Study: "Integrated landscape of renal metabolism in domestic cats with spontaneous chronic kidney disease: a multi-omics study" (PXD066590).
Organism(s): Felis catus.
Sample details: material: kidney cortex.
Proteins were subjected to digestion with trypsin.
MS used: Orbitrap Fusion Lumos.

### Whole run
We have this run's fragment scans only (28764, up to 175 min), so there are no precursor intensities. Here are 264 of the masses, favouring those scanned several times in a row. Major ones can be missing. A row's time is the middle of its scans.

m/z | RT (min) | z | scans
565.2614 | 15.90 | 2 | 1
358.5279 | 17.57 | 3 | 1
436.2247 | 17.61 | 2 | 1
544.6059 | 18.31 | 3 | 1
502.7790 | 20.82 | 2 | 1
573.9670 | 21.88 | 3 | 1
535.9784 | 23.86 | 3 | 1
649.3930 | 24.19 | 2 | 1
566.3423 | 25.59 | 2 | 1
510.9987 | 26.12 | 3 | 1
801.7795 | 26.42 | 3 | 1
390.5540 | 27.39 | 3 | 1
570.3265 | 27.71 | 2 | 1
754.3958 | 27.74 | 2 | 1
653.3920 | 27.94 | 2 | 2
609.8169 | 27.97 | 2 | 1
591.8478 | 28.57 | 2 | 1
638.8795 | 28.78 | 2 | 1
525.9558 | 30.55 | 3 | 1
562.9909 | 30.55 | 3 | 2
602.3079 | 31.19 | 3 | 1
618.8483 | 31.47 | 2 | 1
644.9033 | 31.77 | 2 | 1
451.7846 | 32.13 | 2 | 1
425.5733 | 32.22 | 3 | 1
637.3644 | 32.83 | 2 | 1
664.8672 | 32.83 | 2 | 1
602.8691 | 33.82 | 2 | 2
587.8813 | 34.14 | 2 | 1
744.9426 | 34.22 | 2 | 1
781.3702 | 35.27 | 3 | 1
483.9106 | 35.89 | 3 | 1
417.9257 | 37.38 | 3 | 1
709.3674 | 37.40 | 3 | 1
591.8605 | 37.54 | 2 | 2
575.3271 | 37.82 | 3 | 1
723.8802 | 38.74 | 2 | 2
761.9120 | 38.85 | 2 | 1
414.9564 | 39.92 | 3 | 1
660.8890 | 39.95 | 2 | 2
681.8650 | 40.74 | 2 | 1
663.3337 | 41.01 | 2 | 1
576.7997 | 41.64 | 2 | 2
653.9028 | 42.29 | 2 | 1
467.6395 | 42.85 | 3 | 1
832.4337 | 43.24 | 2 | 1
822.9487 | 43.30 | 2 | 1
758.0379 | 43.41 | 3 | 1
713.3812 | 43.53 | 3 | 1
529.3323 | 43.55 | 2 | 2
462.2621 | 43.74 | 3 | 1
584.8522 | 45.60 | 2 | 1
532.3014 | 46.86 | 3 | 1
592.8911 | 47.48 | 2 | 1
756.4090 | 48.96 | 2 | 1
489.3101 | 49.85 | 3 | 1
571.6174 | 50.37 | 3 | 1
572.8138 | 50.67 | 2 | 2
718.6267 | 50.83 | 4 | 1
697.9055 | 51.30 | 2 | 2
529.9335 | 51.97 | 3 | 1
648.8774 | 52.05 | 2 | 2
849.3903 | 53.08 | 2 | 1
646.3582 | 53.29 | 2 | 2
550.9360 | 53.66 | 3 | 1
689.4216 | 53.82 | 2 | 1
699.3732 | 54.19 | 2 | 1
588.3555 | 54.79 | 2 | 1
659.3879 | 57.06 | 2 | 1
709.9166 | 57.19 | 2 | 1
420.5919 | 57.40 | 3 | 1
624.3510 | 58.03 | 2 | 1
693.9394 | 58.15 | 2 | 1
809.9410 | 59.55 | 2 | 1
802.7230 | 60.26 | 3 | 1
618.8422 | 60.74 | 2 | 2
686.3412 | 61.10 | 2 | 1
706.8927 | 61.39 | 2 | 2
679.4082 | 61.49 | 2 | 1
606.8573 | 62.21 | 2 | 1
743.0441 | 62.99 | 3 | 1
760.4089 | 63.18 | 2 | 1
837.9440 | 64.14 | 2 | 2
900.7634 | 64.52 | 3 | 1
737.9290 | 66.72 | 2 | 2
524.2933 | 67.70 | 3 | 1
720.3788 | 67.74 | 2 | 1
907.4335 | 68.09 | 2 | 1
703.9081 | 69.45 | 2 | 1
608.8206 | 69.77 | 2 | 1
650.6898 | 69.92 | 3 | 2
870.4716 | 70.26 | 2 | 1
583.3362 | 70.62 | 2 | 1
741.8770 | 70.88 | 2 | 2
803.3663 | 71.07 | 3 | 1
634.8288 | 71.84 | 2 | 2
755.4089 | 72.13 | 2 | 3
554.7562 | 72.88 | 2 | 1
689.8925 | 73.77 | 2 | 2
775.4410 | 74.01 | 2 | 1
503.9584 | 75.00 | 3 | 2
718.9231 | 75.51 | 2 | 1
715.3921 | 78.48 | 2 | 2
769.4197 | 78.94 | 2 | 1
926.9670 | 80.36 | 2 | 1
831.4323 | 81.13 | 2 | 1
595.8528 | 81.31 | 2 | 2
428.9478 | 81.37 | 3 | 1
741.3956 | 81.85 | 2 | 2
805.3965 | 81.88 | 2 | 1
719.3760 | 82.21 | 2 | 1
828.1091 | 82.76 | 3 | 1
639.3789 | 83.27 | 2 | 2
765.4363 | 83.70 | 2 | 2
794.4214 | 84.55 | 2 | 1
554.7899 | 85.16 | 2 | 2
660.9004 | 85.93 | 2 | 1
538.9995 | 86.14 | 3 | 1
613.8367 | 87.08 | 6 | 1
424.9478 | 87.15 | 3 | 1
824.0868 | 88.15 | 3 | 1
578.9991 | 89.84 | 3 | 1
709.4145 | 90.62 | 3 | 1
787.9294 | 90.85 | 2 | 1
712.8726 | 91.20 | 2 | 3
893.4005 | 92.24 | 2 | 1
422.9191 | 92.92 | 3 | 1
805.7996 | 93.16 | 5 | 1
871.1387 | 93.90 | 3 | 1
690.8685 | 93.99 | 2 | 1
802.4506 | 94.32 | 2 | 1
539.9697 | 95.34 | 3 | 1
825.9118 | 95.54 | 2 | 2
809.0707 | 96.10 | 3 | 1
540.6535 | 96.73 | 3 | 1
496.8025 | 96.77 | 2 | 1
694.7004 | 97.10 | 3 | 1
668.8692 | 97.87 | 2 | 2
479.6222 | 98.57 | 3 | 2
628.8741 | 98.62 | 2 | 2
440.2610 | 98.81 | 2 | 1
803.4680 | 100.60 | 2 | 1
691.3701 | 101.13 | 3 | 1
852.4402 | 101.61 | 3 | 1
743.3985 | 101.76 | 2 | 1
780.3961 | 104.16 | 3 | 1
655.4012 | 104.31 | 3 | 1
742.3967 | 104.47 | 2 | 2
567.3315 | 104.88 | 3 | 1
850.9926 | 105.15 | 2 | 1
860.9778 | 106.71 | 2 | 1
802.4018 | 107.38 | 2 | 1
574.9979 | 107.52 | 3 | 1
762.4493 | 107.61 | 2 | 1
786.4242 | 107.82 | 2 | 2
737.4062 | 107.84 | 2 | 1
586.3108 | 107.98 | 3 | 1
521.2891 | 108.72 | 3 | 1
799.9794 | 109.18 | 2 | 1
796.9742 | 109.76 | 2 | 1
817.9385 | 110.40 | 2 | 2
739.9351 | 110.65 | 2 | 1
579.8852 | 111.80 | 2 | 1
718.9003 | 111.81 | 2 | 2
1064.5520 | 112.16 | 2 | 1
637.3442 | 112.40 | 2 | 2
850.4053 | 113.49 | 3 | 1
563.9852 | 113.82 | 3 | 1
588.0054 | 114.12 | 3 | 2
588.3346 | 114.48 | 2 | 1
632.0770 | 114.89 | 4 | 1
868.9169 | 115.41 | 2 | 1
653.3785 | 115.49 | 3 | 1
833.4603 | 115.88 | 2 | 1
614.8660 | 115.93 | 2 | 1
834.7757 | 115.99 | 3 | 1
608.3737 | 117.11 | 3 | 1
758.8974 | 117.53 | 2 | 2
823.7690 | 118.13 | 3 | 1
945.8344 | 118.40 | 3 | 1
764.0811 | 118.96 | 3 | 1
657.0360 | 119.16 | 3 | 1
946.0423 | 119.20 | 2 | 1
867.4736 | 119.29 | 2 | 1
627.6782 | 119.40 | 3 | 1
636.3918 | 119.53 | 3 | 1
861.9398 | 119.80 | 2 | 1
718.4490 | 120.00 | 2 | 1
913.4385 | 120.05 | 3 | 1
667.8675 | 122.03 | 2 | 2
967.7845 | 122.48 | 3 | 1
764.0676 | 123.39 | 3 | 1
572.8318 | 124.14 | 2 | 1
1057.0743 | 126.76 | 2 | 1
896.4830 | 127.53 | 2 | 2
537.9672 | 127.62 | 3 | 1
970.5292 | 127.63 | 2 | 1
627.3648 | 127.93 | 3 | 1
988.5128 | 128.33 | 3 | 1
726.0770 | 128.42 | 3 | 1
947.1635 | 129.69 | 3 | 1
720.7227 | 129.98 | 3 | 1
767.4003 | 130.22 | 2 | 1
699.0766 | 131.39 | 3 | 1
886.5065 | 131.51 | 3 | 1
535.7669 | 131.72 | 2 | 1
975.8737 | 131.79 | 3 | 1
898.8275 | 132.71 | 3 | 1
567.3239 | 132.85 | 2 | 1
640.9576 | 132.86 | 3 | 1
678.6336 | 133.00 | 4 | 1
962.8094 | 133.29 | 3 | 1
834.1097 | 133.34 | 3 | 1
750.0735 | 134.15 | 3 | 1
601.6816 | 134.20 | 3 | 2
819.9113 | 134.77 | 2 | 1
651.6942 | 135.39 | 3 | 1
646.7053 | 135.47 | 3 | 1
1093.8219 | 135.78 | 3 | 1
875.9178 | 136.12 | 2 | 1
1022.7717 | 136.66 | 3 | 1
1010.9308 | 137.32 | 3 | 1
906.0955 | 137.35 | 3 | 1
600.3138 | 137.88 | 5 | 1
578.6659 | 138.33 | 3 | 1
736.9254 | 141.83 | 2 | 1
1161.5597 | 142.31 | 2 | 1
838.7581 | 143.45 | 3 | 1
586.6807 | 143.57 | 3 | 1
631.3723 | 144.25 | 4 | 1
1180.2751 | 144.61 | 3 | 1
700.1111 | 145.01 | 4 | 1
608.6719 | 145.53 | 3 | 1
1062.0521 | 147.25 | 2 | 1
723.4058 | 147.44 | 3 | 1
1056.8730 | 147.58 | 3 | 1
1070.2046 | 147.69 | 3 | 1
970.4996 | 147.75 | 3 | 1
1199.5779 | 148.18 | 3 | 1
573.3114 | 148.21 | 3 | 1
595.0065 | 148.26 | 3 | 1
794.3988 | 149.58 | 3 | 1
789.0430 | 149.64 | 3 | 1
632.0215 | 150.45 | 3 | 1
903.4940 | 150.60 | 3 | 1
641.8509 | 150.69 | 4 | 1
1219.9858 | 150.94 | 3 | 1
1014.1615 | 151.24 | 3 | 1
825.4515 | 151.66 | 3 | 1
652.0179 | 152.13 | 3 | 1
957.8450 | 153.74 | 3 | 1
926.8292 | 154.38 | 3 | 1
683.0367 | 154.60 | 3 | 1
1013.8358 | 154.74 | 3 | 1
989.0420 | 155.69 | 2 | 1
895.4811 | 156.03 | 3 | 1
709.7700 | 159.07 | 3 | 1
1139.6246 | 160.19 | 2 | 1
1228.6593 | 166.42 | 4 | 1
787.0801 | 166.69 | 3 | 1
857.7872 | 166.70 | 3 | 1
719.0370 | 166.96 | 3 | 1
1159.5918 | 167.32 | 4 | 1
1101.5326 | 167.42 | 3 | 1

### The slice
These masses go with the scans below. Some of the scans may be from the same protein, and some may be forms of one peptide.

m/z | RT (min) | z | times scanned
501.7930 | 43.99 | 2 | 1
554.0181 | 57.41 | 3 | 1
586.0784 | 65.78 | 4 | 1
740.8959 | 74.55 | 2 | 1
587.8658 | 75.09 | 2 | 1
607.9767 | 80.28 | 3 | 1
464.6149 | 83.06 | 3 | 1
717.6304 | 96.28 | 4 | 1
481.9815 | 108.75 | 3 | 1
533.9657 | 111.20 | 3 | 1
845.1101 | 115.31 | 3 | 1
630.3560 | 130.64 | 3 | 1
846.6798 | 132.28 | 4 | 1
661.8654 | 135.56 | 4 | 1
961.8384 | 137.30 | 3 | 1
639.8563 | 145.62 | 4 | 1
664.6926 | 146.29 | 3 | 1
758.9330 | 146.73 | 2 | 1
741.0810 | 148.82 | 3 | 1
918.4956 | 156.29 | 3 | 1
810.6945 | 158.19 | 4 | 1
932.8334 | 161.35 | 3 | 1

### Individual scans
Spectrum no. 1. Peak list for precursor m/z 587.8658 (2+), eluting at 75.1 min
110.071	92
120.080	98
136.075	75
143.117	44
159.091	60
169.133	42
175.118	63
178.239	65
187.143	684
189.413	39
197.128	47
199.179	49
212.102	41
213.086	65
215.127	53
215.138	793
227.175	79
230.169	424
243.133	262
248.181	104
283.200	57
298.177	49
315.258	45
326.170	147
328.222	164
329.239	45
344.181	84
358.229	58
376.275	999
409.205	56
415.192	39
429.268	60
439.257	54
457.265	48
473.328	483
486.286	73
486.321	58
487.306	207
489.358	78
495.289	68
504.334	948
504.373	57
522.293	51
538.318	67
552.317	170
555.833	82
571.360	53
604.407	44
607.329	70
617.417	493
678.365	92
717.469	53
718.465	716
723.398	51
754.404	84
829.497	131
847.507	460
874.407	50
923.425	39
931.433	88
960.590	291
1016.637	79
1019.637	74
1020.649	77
Putative peptide: TLLETLQK[+229.1629]
Assignment confidence: 0.99
From: Prenylcysteine oxidase 1 (PCYOX1, A0ABI7X930)
Peak labels:
  376.28 y1
  504.33 y2
  617.42 y3
  718.47 y4
  847.51 y5
  960.59 y6
  215.14 b2
  328.22 b3
  457.27 b4
  486.32 y2-18
  487.31 y2-17
  829.50 y5-18
  197.13 b2-18
  439.26 b4-18
  187.14 a2
  429.27 a4
  199.18 internal-LL-28
  227.18 internal-LL
  243.13 internal-LE
  326.17 internal-LET-18
  344.18 internal-LET
  230.17 whole tag

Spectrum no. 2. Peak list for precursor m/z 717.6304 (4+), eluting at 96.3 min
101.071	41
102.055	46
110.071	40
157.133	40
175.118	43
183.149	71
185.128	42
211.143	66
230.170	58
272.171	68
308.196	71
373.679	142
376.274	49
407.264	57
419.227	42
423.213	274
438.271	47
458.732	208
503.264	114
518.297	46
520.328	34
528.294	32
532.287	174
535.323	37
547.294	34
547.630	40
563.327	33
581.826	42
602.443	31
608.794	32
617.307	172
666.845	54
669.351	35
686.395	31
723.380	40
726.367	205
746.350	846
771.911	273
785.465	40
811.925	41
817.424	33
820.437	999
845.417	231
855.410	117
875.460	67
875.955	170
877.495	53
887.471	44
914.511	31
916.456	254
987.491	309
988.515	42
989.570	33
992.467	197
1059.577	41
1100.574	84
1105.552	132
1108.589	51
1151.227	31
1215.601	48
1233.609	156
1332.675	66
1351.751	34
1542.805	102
Putative peptide: [+229.1629]-GTDNEVAALQPPLVQLHEGHPYPR
Assignment confidence: 0.99
From: Thrombospondin-like N-terminal domain-containing protein (COL18A1, A0ABI7ZPG2)
Peak labels:
  175.12 y1
  272.17 y2
  532.29 y4
  669.35 y5
  726.37 y6
  855.41 y7
  992.47 y8
  1105.55 y9
  1233.61 y10
  1332.68 y11
  666.85 y11^2+
  723.38 y12^2+
  1542.81 y13
  771.91 y13^2+
  820.44 y14^2+
  547.29 y14^3+
  503.26 b3
  617.31 b4
  746.35 b5
  845.42 b6
  916.46 b7
  987.49 b8
  1100.57 b9
  1215.60 y10-18
  608.79 y10-17^2+
  811.93 y14-17^2+
  875.46 y15-18^2+
  875.96 y15-17^2+
  817.42 a6
  157.13 internal-AL-28
  183.15 internal-PL-28
  185.13 internal-AL
  211.14 internal-PL
  308.20 internal-PPL
  407.26 internal-PPLV
  438.27 internal-PLVQ
  535.32 internal-PPLVQ
  101.07 immonium Q
  102.06 immonium E
  110.07 immonium H
  230.17 whole tag
  547.63 y14^3+ 13C

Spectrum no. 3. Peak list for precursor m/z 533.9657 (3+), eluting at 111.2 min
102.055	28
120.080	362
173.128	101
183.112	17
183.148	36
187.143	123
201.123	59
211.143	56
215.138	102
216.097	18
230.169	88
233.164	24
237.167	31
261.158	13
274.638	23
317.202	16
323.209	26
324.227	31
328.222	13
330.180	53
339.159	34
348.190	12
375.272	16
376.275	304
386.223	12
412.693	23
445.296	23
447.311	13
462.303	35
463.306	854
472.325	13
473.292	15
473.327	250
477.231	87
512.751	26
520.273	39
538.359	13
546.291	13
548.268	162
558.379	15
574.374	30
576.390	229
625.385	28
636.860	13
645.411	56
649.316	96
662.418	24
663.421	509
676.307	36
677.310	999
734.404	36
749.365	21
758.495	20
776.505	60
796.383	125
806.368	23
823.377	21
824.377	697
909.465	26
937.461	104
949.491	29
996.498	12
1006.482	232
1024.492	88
Putative peptide: [+229.1629]-SC[+57.0215]AEFLSLSK[+229.1629]
Assignment confidence: 0.99
From: ATP synthase peripheral stalk subunit d, mitochondrial (ATP5PD, A0ABI8AL43)
Peak labels:
  376.28 y1
  463.31 y2
  576.39 y3
  663.42 y4
  776.51 y5
  317.20 b1
  477.23 b2
  548.27 b3
  677.31 b4
  824.38 b5
  937.46 b6
  1024.49 b7
  445.30 y2-18
  558.38 y3-18
  645.41 y4-18
  323.21 y4-18^2+
  758.50 y5-18
  806.37 b5-18
  1006.48 b7-18
  520.27 a3
  649.32 a4
  796.38 a5
  909.47 a6
  996.50 a7
  173.13 internal-LS-28
  183.11 internal-LS-18
  201.12 internal-LS
  233.16 internal-FL-28
  261.16 internal-FL
  330.18 internal-FLS-18
  348.19 internal-FLS
  102.06 immonium E
  120.08 immonium F
  230.17 whole tag

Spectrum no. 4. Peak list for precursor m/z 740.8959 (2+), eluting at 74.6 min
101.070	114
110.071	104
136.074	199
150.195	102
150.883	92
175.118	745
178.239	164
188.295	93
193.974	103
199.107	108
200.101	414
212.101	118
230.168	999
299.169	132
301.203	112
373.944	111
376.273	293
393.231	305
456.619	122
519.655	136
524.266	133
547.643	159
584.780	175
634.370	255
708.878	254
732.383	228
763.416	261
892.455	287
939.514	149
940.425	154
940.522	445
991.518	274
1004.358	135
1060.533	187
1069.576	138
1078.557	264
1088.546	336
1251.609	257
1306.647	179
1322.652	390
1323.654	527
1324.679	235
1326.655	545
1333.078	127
Putative peptide: [+229.1629]-YLQEEVSIDR
Assignment confidence: 0.99
From: Septin-type G domain-containing protein (SEPTIN9, A0ABI8A2E8)
Peak labels:
  175.12 y1
  1088.55 y9
  393.23 b1
  634.37 b3
  763.42 b4
  892.46 b5
  991.52 b6
  1078.56 b7
  1306.65 b9
  1060.53 b7-18
  732.38 parent-17^2+
  101.07 immonium Q
  136.07 immonium Y
  230.17 whole tag

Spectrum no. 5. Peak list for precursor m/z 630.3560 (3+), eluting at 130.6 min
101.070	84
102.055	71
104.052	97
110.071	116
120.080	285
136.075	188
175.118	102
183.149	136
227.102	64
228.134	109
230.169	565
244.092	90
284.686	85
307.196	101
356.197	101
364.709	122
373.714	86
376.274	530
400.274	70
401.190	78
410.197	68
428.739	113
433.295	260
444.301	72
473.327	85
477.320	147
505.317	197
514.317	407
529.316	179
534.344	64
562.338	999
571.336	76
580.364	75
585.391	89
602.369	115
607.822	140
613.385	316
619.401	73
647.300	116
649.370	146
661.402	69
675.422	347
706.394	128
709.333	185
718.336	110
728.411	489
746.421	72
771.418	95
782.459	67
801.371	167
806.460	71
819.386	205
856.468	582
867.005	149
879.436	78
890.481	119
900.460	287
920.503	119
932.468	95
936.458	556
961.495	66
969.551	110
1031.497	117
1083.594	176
Putative peptide: [+229.1629]-GLNVDQLNMLGEK[+229.1629]
Assignment confidence: 0.99
From: Signal transducer and activator of transcription (STAT1, A0ABI7ZKF4)
Peak labels:
  376.27 y1
  505.32 y2
  562.34 y3
  675.42 y4
  806.46 y5
  920.50 y6
  400.27 b2
  514.32 b3
  613.39 b4
  728.41 b5
  856.47 b6
  969.55 b7
  1083.59 b8
  585.39 a4
  101.07 immonium Q
  102.06 immonium E
  104.05 immonium M
  230.17 whole tag

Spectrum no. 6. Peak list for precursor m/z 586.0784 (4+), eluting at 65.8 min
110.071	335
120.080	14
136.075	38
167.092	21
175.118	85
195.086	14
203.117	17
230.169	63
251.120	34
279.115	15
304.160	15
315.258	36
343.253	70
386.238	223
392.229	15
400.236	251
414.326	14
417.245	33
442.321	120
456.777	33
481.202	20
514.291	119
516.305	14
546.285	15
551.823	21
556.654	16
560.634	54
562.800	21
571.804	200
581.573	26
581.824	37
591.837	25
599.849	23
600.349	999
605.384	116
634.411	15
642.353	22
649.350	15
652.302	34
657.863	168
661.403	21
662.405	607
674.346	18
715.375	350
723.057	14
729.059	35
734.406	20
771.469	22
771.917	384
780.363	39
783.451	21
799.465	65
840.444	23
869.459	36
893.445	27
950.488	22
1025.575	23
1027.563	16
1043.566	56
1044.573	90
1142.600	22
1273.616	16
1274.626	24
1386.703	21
Putative peptide: [+229.1629]-IVYGHLDDPAK[+229.1629]QEIER
Assignment confidence: 0.99
From: Aconitate hydratase, mitochondrial (ACO2, A0ABI8ADN6)
Peak labels:
  175.12 y1
  304.16 y2
  417.25 y3
  546.29 y4
  674.35 y5
  516.31 y6^2+
  551.82 y7^2+
  600.35 y8^2+
  657.86 y9^2+
  715.38 y10^2+
  771.92 y11^2+
  840.44 y12^2+
  560.63 y12^3+
  950.49 y14^2+
  343.25 b1
  442.32 b2
  605.38 b3
  662.41 b4
  799.47 b5
  400.24 b5^2+
  456.78 b6^2+
  514.29 b7^2+
  1142.60 b8
  571.80 b8^2+
  556.65 b11^3+
  642.35 b13^3+
  723.06 b15^3+
  591.84 y8-17^2+
  649.35 y9-17^2+
  562.80 b8-18^2+
  315.26 a1
  414.33 a2
  634.41 a4
  771.47 a5
  581.57 parent-18^4+
  581.82 parent-17^4+
  167.09 internal-GH-28
  195.09 internal-GH
  481.20 internal-HLDD
  783.45 internal-PAK[+229.1629]QE
  110.07 immonium H
  136.08 immonium Y
  230.17 whole tag

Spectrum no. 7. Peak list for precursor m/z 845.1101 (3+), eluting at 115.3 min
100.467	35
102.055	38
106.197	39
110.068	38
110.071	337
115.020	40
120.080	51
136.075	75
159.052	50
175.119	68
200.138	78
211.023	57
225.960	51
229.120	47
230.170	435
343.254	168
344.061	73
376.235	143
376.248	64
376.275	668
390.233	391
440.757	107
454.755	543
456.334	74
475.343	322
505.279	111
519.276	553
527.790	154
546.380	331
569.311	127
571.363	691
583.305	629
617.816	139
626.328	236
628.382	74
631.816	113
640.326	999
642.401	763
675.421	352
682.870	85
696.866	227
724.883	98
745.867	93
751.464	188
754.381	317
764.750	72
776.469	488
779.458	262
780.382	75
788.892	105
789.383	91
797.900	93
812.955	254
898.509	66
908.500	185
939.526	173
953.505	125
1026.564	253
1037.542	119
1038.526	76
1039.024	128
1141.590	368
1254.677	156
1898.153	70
Putative peptide: [+229.1629]-LLDAHEEQNIDSYTEAVK[+229.1629]
Assignment confidence: 0.99
From: NSF attachment protein alpha (NAPA, A0ABI8AB29)
Peak labels:
  376.28 y1
  475.34 y2
  546.38 y3
  675.42 y4
  776.47 y5
  939.53 y6
  1026.56 y7
  1141.59 y8
  1254.68 y9
  343.25 b1
  456.33 b2
  571.36 b3
  642.40 b4
  779.46 b5
  390.23 b5^2+
  908.50 b6
  454.76 b6^2+
  1037.54 b7
  519.28 b7^2+
  583.31 b8^2+
  640.33 b9^2+
  696.87 b10^2+
  754.38 b11^2+
  797.90 b12^2+
  631.82 b9-17^2+
  745.87 b11-17^2+
  788.89 b12-18^2+
  789.38 b12-17^2+
  751.46 a5
  102.06 immonium E
  110.07 immonium H
  136.08 immonium Y
  230.17 whole tag

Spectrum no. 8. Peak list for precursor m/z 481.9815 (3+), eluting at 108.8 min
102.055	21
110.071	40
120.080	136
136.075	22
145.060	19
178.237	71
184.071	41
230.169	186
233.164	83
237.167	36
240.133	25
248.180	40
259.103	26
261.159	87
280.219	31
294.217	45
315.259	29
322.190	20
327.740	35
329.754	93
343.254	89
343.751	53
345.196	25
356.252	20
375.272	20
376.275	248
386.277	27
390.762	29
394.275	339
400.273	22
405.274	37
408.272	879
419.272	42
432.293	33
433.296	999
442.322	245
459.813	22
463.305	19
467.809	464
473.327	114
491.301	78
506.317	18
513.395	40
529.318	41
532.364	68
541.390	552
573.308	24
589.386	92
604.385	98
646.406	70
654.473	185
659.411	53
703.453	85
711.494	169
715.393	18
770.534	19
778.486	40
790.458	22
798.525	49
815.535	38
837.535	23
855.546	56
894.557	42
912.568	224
Putative peptide: [+229.1629]-LVVLGSGGVGK[+229.1629]
Assignment confidence: 0.99
From: small monomeric GTPase (RAP1B, A0ABI7WVY0)
Peak labels:
  376.28 y1
  433.30 y2
  532.36 y3
  589.39 y4
  646.41 y5
  790.46 y7
  343.25 b1
  442.32 b2
  541.39 b3
  654.47 b4
  711.49 b5
  798.53 b6
  855.55 b7
  912.57 b8
  837.54 b7-18
  894.56 b8-18
  315.26 a1
  513.40 a3
  770.53 a6
  145.06 internal-GS
  259.10 internal-GSGG
  230.17 whole tag

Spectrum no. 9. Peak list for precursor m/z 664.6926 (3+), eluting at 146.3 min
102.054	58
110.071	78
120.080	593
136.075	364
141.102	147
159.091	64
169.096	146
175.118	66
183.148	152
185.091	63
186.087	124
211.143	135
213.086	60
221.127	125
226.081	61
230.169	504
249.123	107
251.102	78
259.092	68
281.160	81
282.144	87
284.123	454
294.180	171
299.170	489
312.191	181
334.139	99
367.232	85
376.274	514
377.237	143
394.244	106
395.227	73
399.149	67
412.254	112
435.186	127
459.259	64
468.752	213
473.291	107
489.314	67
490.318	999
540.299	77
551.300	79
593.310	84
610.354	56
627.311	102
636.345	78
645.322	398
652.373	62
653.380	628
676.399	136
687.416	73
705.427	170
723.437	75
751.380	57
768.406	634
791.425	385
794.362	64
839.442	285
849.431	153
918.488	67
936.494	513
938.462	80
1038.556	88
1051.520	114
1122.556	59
Putative peptide: QGLLPLTFADPADYNK[+229.1629]
Assignment confidence: 0.99
From: Aconitate hydratase, mitochondrial (ACO2, A0ABI8ADN6)
Peak labels:
  376.27 y1
  490.32 y2
  653.38 y3
  768.41 y4
  839.44 y5
  936.49 y6
  468.75 y6^2+
  1051.52 y7
  1122.56 y8
  186.09 b2
  299.17 b3
  412.25 b4
  723.44 b7
  473.29 y2-17
  751.38 y4-17
  918.49 y6-18
  281.16 b3-18
  282.14 b3-17
  394.24 b4-18
  395.23 b4-17
  705.43 b7-18
  1038.56 b10-18
  141.10 internal-PA-28
  169.10 internal-PA
  183.15 internal-LP-28
  185.09 internal-DP-28
  211.14 internal-LP
  213.09 internal-DP
  221.13 internal-TF-28
  249.12 internal-TF
  284.12 internal-ADP
  294.18 internal-PLT-18
  312.19 internal-PLT
  334.14 internal-FAD
  399.15 internal-DPAD
  435.19 internal-TFAD
  459.26 internal-PLTF
  645.32 internal-PLTFAD
  120.08 immonium F
  136.08 immonium Y
  230.17 whole tag

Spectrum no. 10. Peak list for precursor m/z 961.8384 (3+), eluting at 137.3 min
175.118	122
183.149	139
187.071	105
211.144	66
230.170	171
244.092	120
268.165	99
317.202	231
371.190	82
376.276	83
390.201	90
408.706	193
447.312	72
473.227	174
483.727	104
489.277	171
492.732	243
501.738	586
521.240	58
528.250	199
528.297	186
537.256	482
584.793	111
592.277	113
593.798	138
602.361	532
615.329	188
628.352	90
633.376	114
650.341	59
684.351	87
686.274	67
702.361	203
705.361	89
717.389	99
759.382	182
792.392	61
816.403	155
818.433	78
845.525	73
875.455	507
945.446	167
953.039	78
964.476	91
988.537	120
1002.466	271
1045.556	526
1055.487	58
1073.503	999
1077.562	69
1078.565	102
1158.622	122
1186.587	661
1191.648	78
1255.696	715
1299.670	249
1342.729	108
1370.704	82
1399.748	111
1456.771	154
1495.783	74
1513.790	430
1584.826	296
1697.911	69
Putative peptide: [+229.1629]-SPGGSSGGEGALIAGGGSPLGLGTDIGGSIR
Assignment confidence: 0.99
From: fatty acid amide hydrolase (FAAH, A0ABI8A8D0)
Peak labels:
  175.12 y1
  489.28 y5
  602.36 y6
  717.39 y7
  818.43 y8
  875.46 y9
  988.54 y10
  1045.56 y11
  1255.70 y13
  628.35 y13^2+
  1342.73 y14
  1399.75 y15
  1456.77 y16
  1513.79 y17
  1584.83 y18
  1697.91 y19
  317.20 b1
  528.30 b4
  615.33 b5
  702.36 b6
  759.38 b7
  816.40 b8
  945.45 b9
  1002.47 b10
  1073.50 b11
  1186.59 b12
  1299.67 b13
  1370.70 b14
  1495.78 y17-18
  684.35 b6-18
  1055.49 b11-18
  183.15 internal-PL-28
  187.07 internal-GE
  211.14 internal-PL
  244.09 internal-GGE
  268.17 internal-PLG
  371.19 internal-EGAL
  230.17 whole tag

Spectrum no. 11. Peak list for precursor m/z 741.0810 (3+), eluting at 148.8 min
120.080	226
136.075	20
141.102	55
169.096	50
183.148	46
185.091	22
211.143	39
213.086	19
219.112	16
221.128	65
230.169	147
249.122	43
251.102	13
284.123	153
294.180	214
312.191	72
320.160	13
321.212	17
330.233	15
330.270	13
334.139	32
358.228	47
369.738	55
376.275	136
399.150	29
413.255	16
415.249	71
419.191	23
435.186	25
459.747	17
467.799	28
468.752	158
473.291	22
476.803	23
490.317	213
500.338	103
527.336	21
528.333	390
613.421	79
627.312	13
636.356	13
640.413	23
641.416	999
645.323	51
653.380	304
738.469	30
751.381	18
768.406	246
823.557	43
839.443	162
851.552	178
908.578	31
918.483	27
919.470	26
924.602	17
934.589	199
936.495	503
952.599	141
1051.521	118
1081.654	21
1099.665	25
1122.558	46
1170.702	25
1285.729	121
Against scan 9, the neutral mass is about 229.17 Da heavier. Recurring here: that scan's y2, y3, y4, y5, y6, y6^2+, y7 and y8. Moved by the same mass: scan 9's b2 to 415.25, b3 to 528.33, b4 to 641.42, b7 to 952.60.
Putative peptide: [+229.1629]-QGLLPLTFADPADYNK[+229.1629]
Assignment confidence: 0.99
From: Aconitate hydratase, mitochondrial (ACO2, A0ABI8ADN6)
Peak labels:
  376.28 y1
  490.32 y2
  653.38 y3
  768.41 y4
  839.44 y5
  936.50 y6
  468.75 y6^2+
  1051.52 y7
  1122.56 y8
  358.23 b1
  415.25 b2
  528.33 b3
  641.42 b4
  738.47 b5
  851.55 b6
  952.60 b7
  1099.67 b8
  1170.70 b9
  1285.73 b10
  473.29 y2-17
  636.36 y3-17
  751.38 y4-17
  918.48 y6-18
  919.47 y6-17
  459.75 y6-18^2+
  934.59 b7-18
  1081.65 b8-18
  330.23 a1
  500.34 a3
  613.42 a4
  823.56 a6
  924.60 a7
  141.10 internal-PA-28
  169.10 internal-PA
  183.15 internal-LP-28
  185.09 internal-DP-28
  211.14 internal-LP
  213.09 internal-DP
  219.11 internal-FA
  221.13 internal-TF-28
  249.12 internal-TF
  284.12 internal-ADP
  294.18 internal-PLT-18
  312.19 internal-PLT
  320.16 internal-TFA
  334.14 internal-FAD
  399.15 internal-DPAD
  435.19 internal-TFAD
  645.32 internal-PLTFAD
  120.08 immonium F
  136.08 immonium Y
  230.17 whole tag

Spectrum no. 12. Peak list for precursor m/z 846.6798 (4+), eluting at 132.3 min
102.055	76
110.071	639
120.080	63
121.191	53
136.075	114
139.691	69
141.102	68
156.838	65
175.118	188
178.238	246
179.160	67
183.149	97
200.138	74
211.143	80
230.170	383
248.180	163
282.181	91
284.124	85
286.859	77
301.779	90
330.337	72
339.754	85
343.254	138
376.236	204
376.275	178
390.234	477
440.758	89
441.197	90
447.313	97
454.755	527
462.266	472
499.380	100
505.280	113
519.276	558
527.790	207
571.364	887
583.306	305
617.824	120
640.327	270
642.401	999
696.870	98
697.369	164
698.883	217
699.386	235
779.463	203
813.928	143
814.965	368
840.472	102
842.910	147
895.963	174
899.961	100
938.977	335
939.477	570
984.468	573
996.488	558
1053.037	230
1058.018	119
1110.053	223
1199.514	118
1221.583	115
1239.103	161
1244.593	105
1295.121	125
Relative to scan 7, this peptide measures about 850.38 Da heavier. Recurring here: scan 7's b4, b5, b5^2+, b6^2+, b7^2+, b8^2+, b9^2+ and b10^2+.
Putative peptide: [+229.1629]-LLDAHEEQNIDSYTEAVK[+229.1629]EYDSISR
Assignment confidence: 0.99
From: NSF attachment protein alpha (NAPA, A0ABI8AB29)
Peak labels:
  175.12 y1
  462.27 y4
  698.88 y10^2+
  813.93 y12^2+
  938.98 y14^2+
  996.49 y15^2+
  1053.04 y16^2+
  1110.05 y17^2+
  343.25 b1
  571.36 b3
  642.40 b4
  779.46 b5
  390.23 b5^2+
  454.76 b6^2+
  519.28 b7^2+
  583.31 b8^2+
  640.33 b9^2+
  696.87 b10^2+
  102.06 immonium E
  110.07 immonium H
  136.08 immonium Y
  230.17 whole tag
  697.37 b10^2+ 13C
  699.39 y10^2+ 13C
  939.48 y14^2+ 13C

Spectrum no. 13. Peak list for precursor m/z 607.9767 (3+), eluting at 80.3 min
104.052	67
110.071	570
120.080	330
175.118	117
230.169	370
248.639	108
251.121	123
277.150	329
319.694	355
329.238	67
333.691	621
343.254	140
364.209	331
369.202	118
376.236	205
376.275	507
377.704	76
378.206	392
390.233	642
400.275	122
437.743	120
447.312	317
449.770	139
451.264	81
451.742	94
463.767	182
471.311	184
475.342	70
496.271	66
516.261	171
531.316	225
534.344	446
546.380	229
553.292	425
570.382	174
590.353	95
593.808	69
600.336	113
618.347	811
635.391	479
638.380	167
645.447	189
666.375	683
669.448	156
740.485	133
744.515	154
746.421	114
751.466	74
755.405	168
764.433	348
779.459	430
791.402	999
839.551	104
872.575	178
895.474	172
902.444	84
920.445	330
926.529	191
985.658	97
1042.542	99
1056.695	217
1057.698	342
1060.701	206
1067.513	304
Putative peptide: [+229.1629]-VAMSHFEPNEYIR
Assignment confidence: 0.99
From: Aconitate hydratase, mitochondrial (ACO2, A0ABI8ADN6)
Peak labels:
  175.12 y1
  451.26 y3
  791.40 y6
  920.45 y7
  1067.51 y8
  329.24 b1
  400.28 b2
  531.32 b3
  618.35 b4
  755.41 b5
  378.21 b5^2+
  451.74 b6^2+
  516.26 b7^2+
  600.34 b4-18
  369.20 b5-18^2+
  590.35 a4
  104.05 immonium M
  110.07 immonium H
  120.08 immonium F
  230.17 whole tag
Looks chimeric with: [+229.1629]-EHGLIFMETSAK[+229.1629] [z=3] - y1 376.28, y2 447.31, b2 496.27, y3 534.34, b3 553.29, y4 635.39, b4 666.38, y5 764.43, b5 779.46, y6 895.47, b6 926.53, y7 1042.54

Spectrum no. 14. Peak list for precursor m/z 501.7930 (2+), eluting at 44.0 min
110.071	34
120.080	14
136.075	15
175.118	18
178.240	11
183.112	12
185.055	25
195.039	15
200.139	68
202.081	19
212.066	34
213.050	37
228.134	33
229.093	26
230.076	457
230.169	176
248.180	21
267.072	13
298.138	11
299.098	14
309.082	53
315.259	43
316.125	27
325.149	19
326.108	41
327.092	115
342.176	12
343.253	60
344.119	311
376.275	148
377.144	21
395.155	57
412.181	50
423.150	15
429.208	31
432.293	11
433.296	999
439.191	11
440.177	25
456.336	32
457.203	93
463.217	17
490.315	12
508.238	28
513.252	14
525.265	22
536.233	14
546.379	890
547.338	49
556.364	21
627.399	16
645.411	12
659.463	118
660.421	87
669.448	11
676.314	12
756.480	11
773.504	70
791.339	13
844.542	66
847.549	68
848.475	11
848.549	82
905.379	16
Putative peptide: DNNLLGK[+229.1629]
Assignment confidence: 0.99
From: Heat shock protein family A (Hsp70) member 8 (HSPA8, A0ABI7YYV4)
Peak labels:
  376.28 y1
  433.30 y2
  546.38 y3
  659.46 y4
  773.50 y5
  230.08 b2
  344.12 b3
  457.20 b4
  756.48 y5-17
  212.07 b2-18
  213.05 b2-17
  326.11 b3-18
  327.09 b3-17
  439.19 b4-18
  440.18 b4-17
  202.08 a2
  316.13 a3
  429.21 a4
  200.14 internal-NL-28
  228.13 internal-NL
  229.09 internal-NN
  342.18 internal-NNL
  230.17 whole tag

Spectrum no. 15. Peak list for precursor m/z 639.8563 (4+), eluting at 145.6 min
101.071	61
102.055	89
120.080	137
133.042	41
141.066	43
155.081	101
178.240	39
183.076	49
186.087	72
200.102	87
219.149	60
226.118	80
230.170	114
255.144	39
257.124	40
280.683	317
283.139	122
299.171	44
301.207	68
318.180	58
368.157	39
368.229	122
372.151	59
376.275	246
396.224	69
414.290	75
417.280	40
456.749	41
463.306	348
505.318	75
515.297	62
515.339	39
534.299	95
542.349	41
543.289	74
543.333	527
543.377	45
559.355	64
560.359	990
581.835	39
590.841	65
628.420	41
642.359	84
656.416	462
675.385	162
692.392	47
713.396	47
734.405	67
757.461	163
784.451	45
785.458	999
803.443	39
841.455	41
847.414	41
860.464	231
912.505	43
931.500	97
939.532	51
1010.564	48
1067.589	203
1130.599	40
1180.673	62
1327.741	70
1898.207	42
Putative peptide: [+229.1629]-ALELEPGAGLFVAQAGGADPSK[+229.1629]
Assignment confidence: 0.99
From: Thrombospondin-like N-terminal domain-containing protein (COL18A1, A0ABI7ZPG2)
Peak labels:
  376.28 y1
  463.31 y2
  560.36 y3
  280.68 y3^2+
  675.39 y4
  803.44 y6
  860.46 y7
  931.50 y8
  1130.60 y10
  301.21 b1
  414.29 b2
  543.33 b3
  656.42 b4
  785.46 b5
  939.53 b7
  1010.56 b8
  1067.59 b9
  1180.67 b10
  1327.74 b11
  542.35 y3-18
  515.34 a3
  628.42 a4
  757.46 a5
  155.08 internal-PG
  186.09 internal-GAG
  200.10 internal-AQ
  226.12 internal-PGA
  257.12 internal-QAG
  283.14 internal-PGAG
  299.17 internal-VAQ
  318.18 internal-GLF
  396.22 internal-PGAGL
  543.29 internal-PGAGLF
  101.07 immonium Q
  102.06 immonium E
  120.08 immonium F
  230.17 whole tag

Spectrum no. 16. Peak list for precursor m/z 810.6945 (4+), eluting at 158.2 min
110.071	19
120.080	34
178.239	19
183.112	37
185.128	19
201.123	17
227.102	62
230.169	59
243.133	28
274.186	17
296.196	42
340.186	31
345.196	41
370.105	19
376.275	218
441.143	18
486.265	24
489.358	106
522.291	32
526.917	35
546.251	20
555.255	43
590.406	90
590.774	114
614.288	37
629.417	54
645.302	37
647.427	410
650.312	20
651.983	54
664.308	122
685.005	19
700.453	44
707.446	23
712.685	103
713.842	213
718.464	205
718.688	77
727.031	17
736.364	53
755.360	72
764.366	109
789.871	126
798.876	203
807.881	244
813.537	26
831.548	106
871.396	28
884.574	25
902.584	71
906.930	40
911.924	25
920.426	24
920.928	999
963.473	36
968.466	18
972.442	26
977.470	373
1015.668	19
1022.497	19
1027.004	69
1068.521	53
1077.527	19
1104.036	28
Putative peptide: [+229.1629]-N[+0.9840]DANPETHAFVTSPEIVTALAIAGTLK[+229.1629]
Assignment confidence: 0.95
From: Aconitate hydratase, mitochondrial (ACO2, A0ABI8ADN6)
Peak labels:
  376.28 y1
  489.36 y2
  590.41 y3
  647.43 y4
  718.46 y5
  831.55 y6
  902.58 y7
  1015.67 y8
  700.45 y12^2+
  345.20 b1
  645.30 b4
  871.40 b6
  972.44 b7
  555.26 b8^2+
  590.77 b9^2+
  664.31 b10^2+
  713.84 b11^2+
  764.37 b12^2+
  807.88 b13^2+
  920.93 b15^2+
  977.47 b16^2+
  1027.00 b17^2+
  1077.53 b18^2+
  629.42 y4-18
  813.54 y6-18
  884.57 y7-18
  546.25 b8-18^2+
  755.36 b12-18^2+
  798.88 b13-18^2+
  911.92 b15-18^2+
  968.47 b16-18^2+
  1068.52 b18-18^2+
  1104.04 b19-18^2+
  183.11 internal-VT-18
  185.13 internal-AL
  201.12 internal-VT
  227.10 internal-PE
  243.13 internal-EI
  340.19 internal-PEI
  110.07 immonium H
  120.08 immonium F
  230.17 whole tag

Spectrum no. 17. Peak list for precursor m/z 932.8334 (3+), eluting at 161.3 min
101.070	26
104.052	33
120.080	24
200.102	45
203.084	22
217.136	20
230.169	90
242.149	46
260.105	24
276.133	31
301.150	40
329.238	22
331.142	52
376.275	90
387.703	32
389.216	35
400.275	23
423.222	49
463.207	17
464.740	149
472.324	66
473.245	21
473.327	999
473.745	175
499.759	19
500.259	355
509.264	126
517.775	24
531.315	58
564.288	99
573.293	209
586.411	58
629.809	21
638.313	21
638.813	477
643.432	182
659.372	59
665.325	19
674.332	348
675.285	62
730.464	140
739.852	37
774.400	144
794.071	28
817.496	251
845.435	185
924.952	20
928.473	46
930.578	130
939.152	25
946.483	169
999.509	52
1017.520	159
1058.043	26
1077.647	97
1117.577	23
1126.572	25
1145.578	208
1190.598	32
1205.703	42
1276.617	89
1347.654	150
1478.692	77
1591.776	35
Putative peptide: [+229.1629]-VAMQDATAQMAMLQFISSGLPK[+229.1629]
Assignment confidence: 0.99
From: Aconitate hydratase, mitochondrial (ACO2, A0ABI8ADN6)
Peak labels:
  376.28 y1
  473.33 y2
  586.41 y3
  643.43 y4
  730.46 y5
  817.50 y6
  930.58 y7
  1077.65 y8
  1205.70 y9
  329.24 b1
  400.28 b2
  531.32 b3
  659.37 b4
  774.40 b5
  845.44 b6
  946.48 b7
  1017.52 b8
  1145.58 b9
  1276.62 b10
  1347.65 b11
  1478.69 b12
  1591.78 b13
  1190.60 y20-17^2+
  928.47 b7-18
  999.51 b8-18
  1117.58 a9
  200.10 internal-AQ
  203.08 internal-AM
  242.15 internal-LQ
  260.11 internal-MQ
  276.13 internal-QF
  301.15 internal-TAQ
  331.14 internal-AMQ
  389.22 internal-LQF
  101.07 immonium Q
  104.05 immonium M
  120.08 immonium F
  230.17 whole tag

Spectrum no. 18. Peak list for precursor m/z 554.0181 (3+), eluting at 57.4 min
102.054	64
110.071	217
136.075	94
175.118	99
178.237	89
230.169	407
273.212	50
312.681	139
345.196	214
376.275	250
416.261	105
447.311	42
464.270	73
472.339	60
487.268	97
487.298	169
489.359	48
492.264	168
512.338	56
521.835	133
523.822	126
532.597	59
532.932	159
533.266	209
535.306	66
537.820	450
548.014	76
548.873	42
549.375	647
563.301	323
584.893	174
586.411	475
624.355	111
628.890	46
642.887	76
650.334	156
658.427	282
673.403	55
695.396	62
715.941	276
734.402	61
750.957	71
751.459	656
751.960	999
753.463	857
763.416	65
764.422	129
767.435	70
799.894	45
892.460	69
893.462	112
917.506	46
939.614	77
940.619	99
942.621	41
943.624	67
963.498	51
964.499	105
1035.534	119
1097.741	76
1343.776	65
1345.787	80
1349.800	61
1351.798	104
Putative peptide: [+229.1629]-DFAPGK[+229.1629]PLK[+229.1629]
Assignment confidence: 0.99
From: Aconitate hydratase, mitochondrial (ACO2, A0ABI8ADN6)
Peak labels:
  376.28 y1
  489.36 y2
  586.41 y3
  472.34 y4^2+
  1097.74 y6
  549.38 y6^2+
  584.89 y7^2+
  658.43 y8^2+
  345.20 b1
  492.26 b2
  563.30 b3
  537.82 b6^2+
  642.89 b8^2+
  464.27 a2
  535.31 a3
  548.01 parent-18^3+
  512.34 internal-PGK[+229.1629]
  230.17 whole tag

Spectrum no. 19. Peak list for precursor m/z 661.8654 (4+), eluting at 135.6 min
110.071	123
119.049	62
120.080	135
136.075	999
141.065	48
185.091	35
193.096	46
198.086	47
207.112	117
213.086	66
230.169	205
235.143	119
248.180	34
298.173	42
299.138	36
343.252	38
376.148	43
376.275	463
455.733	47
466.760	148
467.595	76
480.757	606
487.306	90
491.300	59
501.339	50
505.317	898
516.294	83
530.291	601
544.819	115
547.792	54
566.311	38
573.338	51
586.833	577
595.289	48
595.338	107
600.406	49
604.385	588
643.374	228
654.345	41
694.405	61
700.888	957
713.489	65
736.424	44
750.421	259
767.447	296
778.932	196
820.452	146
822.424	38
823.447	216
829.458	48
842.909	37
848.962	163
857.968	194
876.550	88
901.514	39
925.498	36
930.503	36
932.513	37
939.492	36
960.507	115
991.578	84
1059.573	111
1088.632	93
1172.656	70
Putative peptide: [+229.1629]-LHDVEHVLIDVGTGYYVEK[+229.1629]
Assignment confidence: 0.99
From: Prefoldin subunit 5 (PFDN5, A0ABI7ZA29)
Peak labels:
  376.28 y1
  505.32 y2
  604.39 y3
  767.45 y4
  930.50 y5
  343.25 b1
  595.34 b3
  298.17 b3^2+
  694.41 b4
  823.45 b5
  960.51 b6
  480.76 b6^2+
  1059.57 b7
  530.29 b7^2+
  1172.66 b8
  586.83 b8^2+
  643.37 b9^2+
  700.89 b10^2+
  467.60 b10^3+
  750.42 b11^2+
  778.93 b12^2+
  829.46 b13^2+
  857.97 b14^2+
  939.49 b15^2+
  487.31 y2-18
  820.45 b13-18^2+
  848.96 b14-18^2+
  932.51 a6
  110.07 immonium H
  136.08 immonium Y
  230.17 whole tag

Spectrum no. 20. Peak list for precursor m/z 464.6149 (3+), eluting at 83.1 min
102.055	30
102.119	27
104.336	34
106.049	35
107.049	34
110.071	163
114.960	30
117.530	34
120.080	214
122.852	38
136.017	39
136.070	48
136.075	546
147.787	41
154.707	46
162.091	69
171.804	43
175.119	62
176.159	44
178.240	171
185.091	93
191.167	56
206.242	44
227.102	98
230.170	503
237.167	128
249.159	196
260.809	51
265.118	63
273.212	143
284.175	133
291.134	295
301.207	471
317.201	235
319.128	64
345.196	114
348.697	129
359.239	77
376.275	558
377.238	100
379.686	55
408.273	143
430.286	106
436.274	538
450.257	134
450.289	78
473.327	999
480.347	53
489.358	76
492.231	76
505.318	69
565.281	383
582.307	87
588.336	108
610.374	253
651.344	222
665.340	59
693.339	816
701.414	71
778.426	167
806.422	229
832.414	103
Putative peptide: [+229.1629]-GYDQIIPK[+229.1629]
Assignment confidence: 0.98
From: Protein O-glucosyltransferase 1 (POGLUT1, A0ABI7Y8B2)
Peak labels:
  376.28 y1
  473.33 y2
  237.17 y2^2+
  450.26 b2
  565.28 b3
  693.34 b4
  806.42 b5
  665.34 a4
  778.43 a5
  136.08 immonium Y
  230.17 whole tag

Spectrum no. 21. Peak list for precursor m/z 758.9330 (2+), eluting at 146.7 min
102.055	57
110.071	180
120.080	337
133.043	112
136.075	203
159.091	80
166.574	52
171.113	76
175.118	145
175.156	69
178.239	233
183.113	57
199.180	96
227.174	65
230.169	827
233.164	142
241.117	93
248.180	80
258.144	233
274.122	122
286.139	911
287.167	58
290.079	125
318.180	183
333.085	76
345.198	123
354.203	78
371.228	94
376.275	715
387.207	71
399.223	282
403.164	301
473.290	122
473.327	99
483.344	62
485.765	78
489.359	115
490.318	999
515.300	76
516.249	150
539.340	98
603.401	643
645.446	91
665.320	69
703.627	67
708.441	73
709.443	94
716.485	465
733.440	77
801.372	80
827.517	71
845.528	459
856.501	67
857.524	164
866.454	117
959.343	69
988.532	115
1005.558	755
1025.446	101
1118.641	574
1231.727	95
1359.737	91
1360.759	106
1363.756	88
Putative peptide: DGIILC[+57.0215]ELINK[+229.1629]
Assignment confidence: 0.99
From: Calponin (CNN3, A0ABI7Y7Y3)
Peak labels:
  376.28 y1
  490.32 y2
  603.40 y3
  716.49 y4
  845.53 y5
  1005.56 y6
  1118.64 y7
  1231.73 y8
  286.14 b3
  399.22 b4
  801.37 b7
  473.29 y2-17
  827.52 y5-18
  988.53 y6-17
  258.14 a3
  371.23 a4
  171.11 internal-GI
  199.18 internal-II-28
  227.17 internal-II
  274.12 internal-LC[+57.0215]
  290.08 internal-C[+57.0215]E
  387.21 internal-ILC[+57.0215]
  403.16 internal-LC[+57.0215]E
  516.25 internal-ILC[+57.0215]E
  102.06 immonium E
  133.04 immonium C(cam)
  230.17 whole tag

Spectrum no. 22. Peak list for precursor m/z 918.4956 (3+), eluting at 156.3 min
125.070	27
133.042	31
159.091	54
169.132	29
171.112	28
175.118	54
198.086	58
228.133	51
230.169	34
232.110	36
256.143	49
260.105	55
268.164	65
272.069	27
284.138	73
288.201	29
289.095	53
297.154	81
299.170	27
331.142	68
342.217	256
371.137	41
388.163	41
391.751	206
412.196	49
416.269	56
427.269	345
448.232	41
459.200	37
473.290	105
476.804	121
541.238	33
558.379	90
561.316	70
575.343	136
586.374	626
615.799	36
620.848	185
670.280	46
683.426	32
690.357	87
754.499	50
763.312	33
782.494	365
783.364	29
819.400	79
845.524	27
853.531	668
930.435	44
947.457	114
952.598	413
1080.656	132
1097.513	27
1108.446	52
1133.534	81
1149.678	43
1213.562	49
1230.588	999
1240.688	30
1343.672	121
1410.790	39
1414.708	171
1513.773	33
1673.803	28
Putative peptide: [+229.1629]-SVGLPVAVQC[+57.0215]VALPWQEELC[+57.0215]LR
Assignment confidence: 0.99
From: fatty acid amide hydrolase (FAAH, A0ABI8A8D0)
Peak labels:
  175.12 y1
  288.20 y2
  448.23 y3
  561.32 y4
  690.36 y5
  819.40 y6
  947.46 y7
  1133.53 y8
  1230.59 y9
  615.80 y9^2+
  1343.67 y10
  1414.71 y11
  1513.77 y12
  1673.80 y13
  416.27 b2
  473.29 b3
  586.37 b4
  683.43 b5
  782.49 b6
  853.53 b7
  952.60 b8
  1080.66 b9
  1240.69 b10
  1410.79 b12
  930.44 y7-17
  1213.56 y9-17
  558.38 a4
  754.50 a6
  171.11 internal-GL
  228.13 internal-VQ
  232.11 internal-C[+57.0215]V-28
  256.14 internal-PW-28
  260.11 internal-C[+57.0215]V
  268.16 internal-GLP
  284.14 internal-PW
  289.10 internal-QC[+57.0215]
  299.17 internal-AVQ
  331.14 internal-C[+57.0215]VA
  388.16 internal-VQC[+57.0215]
  412.20 internal-PWQ
  459.20 internal-AVQC[+57.0215]
  541.24 internal-PWQE
  670.28 internal-PWQEE
  783.36 internal-PWQEEL
  133.04 immonium C(cam)
  159.09 immonium W
  230.17 whole tag

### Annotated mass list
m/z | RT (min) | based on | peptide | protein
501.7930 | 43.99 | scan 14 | DNNLLGK[+229.1629] | HSPA8
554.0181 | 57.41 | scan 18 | [+229.1629]-DFAPGK[+229.1629]PLK[+229.1629] | ACO2
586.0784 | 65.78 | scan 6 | [+229.1629]-IVYGHLDDPAK[+229.1629]QEIER | ACO2
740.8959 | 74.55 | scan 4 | [+229.1629]-YLQEEVSIDR | SEPTIN9
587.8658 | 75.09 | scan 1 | TLLETLQK[+229.1629] | PCYOX1
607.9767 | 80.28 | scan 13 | [+229.1629]-VAMSHFEPNEYIR | ACO2
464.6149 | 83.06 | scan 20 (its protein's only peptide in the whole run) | [+229.1629]-GYDQIIPK[+229.1629] | POGLUT1 (rests on one peptide)
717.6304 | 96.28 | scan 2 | [+229.1629]-GTDNEVAALQPPLVQLHEGHPYPR | COL18A1
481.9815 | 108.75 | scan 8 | [+229.1629]-LVVLGSGGVGK[+229.1629] | RAP1B
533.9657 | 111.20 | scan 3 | [+229.1629]-SC[+57.0215]AEFLSLSK[+229.1629] | ATP5PD
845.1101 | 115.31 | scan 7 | [+229.1629]-LLDAHEEQNIDSYTEAVK[+229.1629] | NAPA
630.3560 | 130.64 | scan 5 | [+229.1629]-GLNVDQLNMLGEK[+229.1629] | STAT1
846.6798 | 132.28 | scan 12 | [+229.1629]-LLDAHEEQNIDSYTEAVK[+229.1629]EYDSISR | NAPA
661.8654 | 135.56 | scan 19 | [+229.1629]-LHDVEHVLIDVGTGYYVEK[+229.1629] | PFDN5
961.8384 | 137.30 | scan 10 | [+229.1629]-SPGGSSGGEGALIAGGGSPLGLGTDIGGSIR | FAAH
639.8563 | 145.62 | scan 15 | [+229.1629]-ALELEPGAGLFVAQAGGADPSK[+229.1629] | COL18A1
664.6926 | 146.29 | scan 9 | QGLLPLTFADPADYNK[+229.1629] | ACO2
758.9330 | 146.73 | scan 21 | DGIILC[+57.0215]ELINK[+229.1629] | CNN3
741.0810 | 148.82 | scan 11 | [+229.1629]-QGLLPLTFADPADYNK[+229.1629] | ACO2
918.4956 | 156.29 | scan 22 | [+229.1629]-SVGLPVAVQC[+57.0215]VALPWQEELC[+57.0215]LR | FAAH
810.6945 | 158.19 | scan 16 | [+229.1629]-N[+0.9840]DANPETHAFVTSPEIVTALAIAGTLK[+229.1629] | ACO2
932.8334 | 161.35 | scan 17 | [+229.1629]-VAMQDATAQMAMLQFISSGLPK[+229.1629] | ACO2

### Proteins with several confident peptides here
- Scans 2 and 15: 2 peptides of Thrombospondin-like N-terminal domain-containing protein (COL18A1, A0ABI7ZPG2). These scans cover residues 380-401 and 1231-1254 of its 1492 residues.
- Scans 6, 9, 11, 13, 16, 17 and 18: 6 peptides of Aconitate hydratase, mitochondrial (ACO2, A0ABI8ADN6). These scans cover residues 39-51, 76-91, 103-124, 487-513, 709-724 and 738-746 of its 788 residues.
- Scans 7 and 12: 2 peptides of NSF attachment protein alpha (NAPA, A0ABI8AB29). These scans cover residues 257-281 of its 305 residues.
- Scans 10 and 22: 2 peptides of fatty acid amide hydrolase (FAAH, A0ABI8A8D0). These scans cover residues 298-328 and 627-648 of its 664 residues.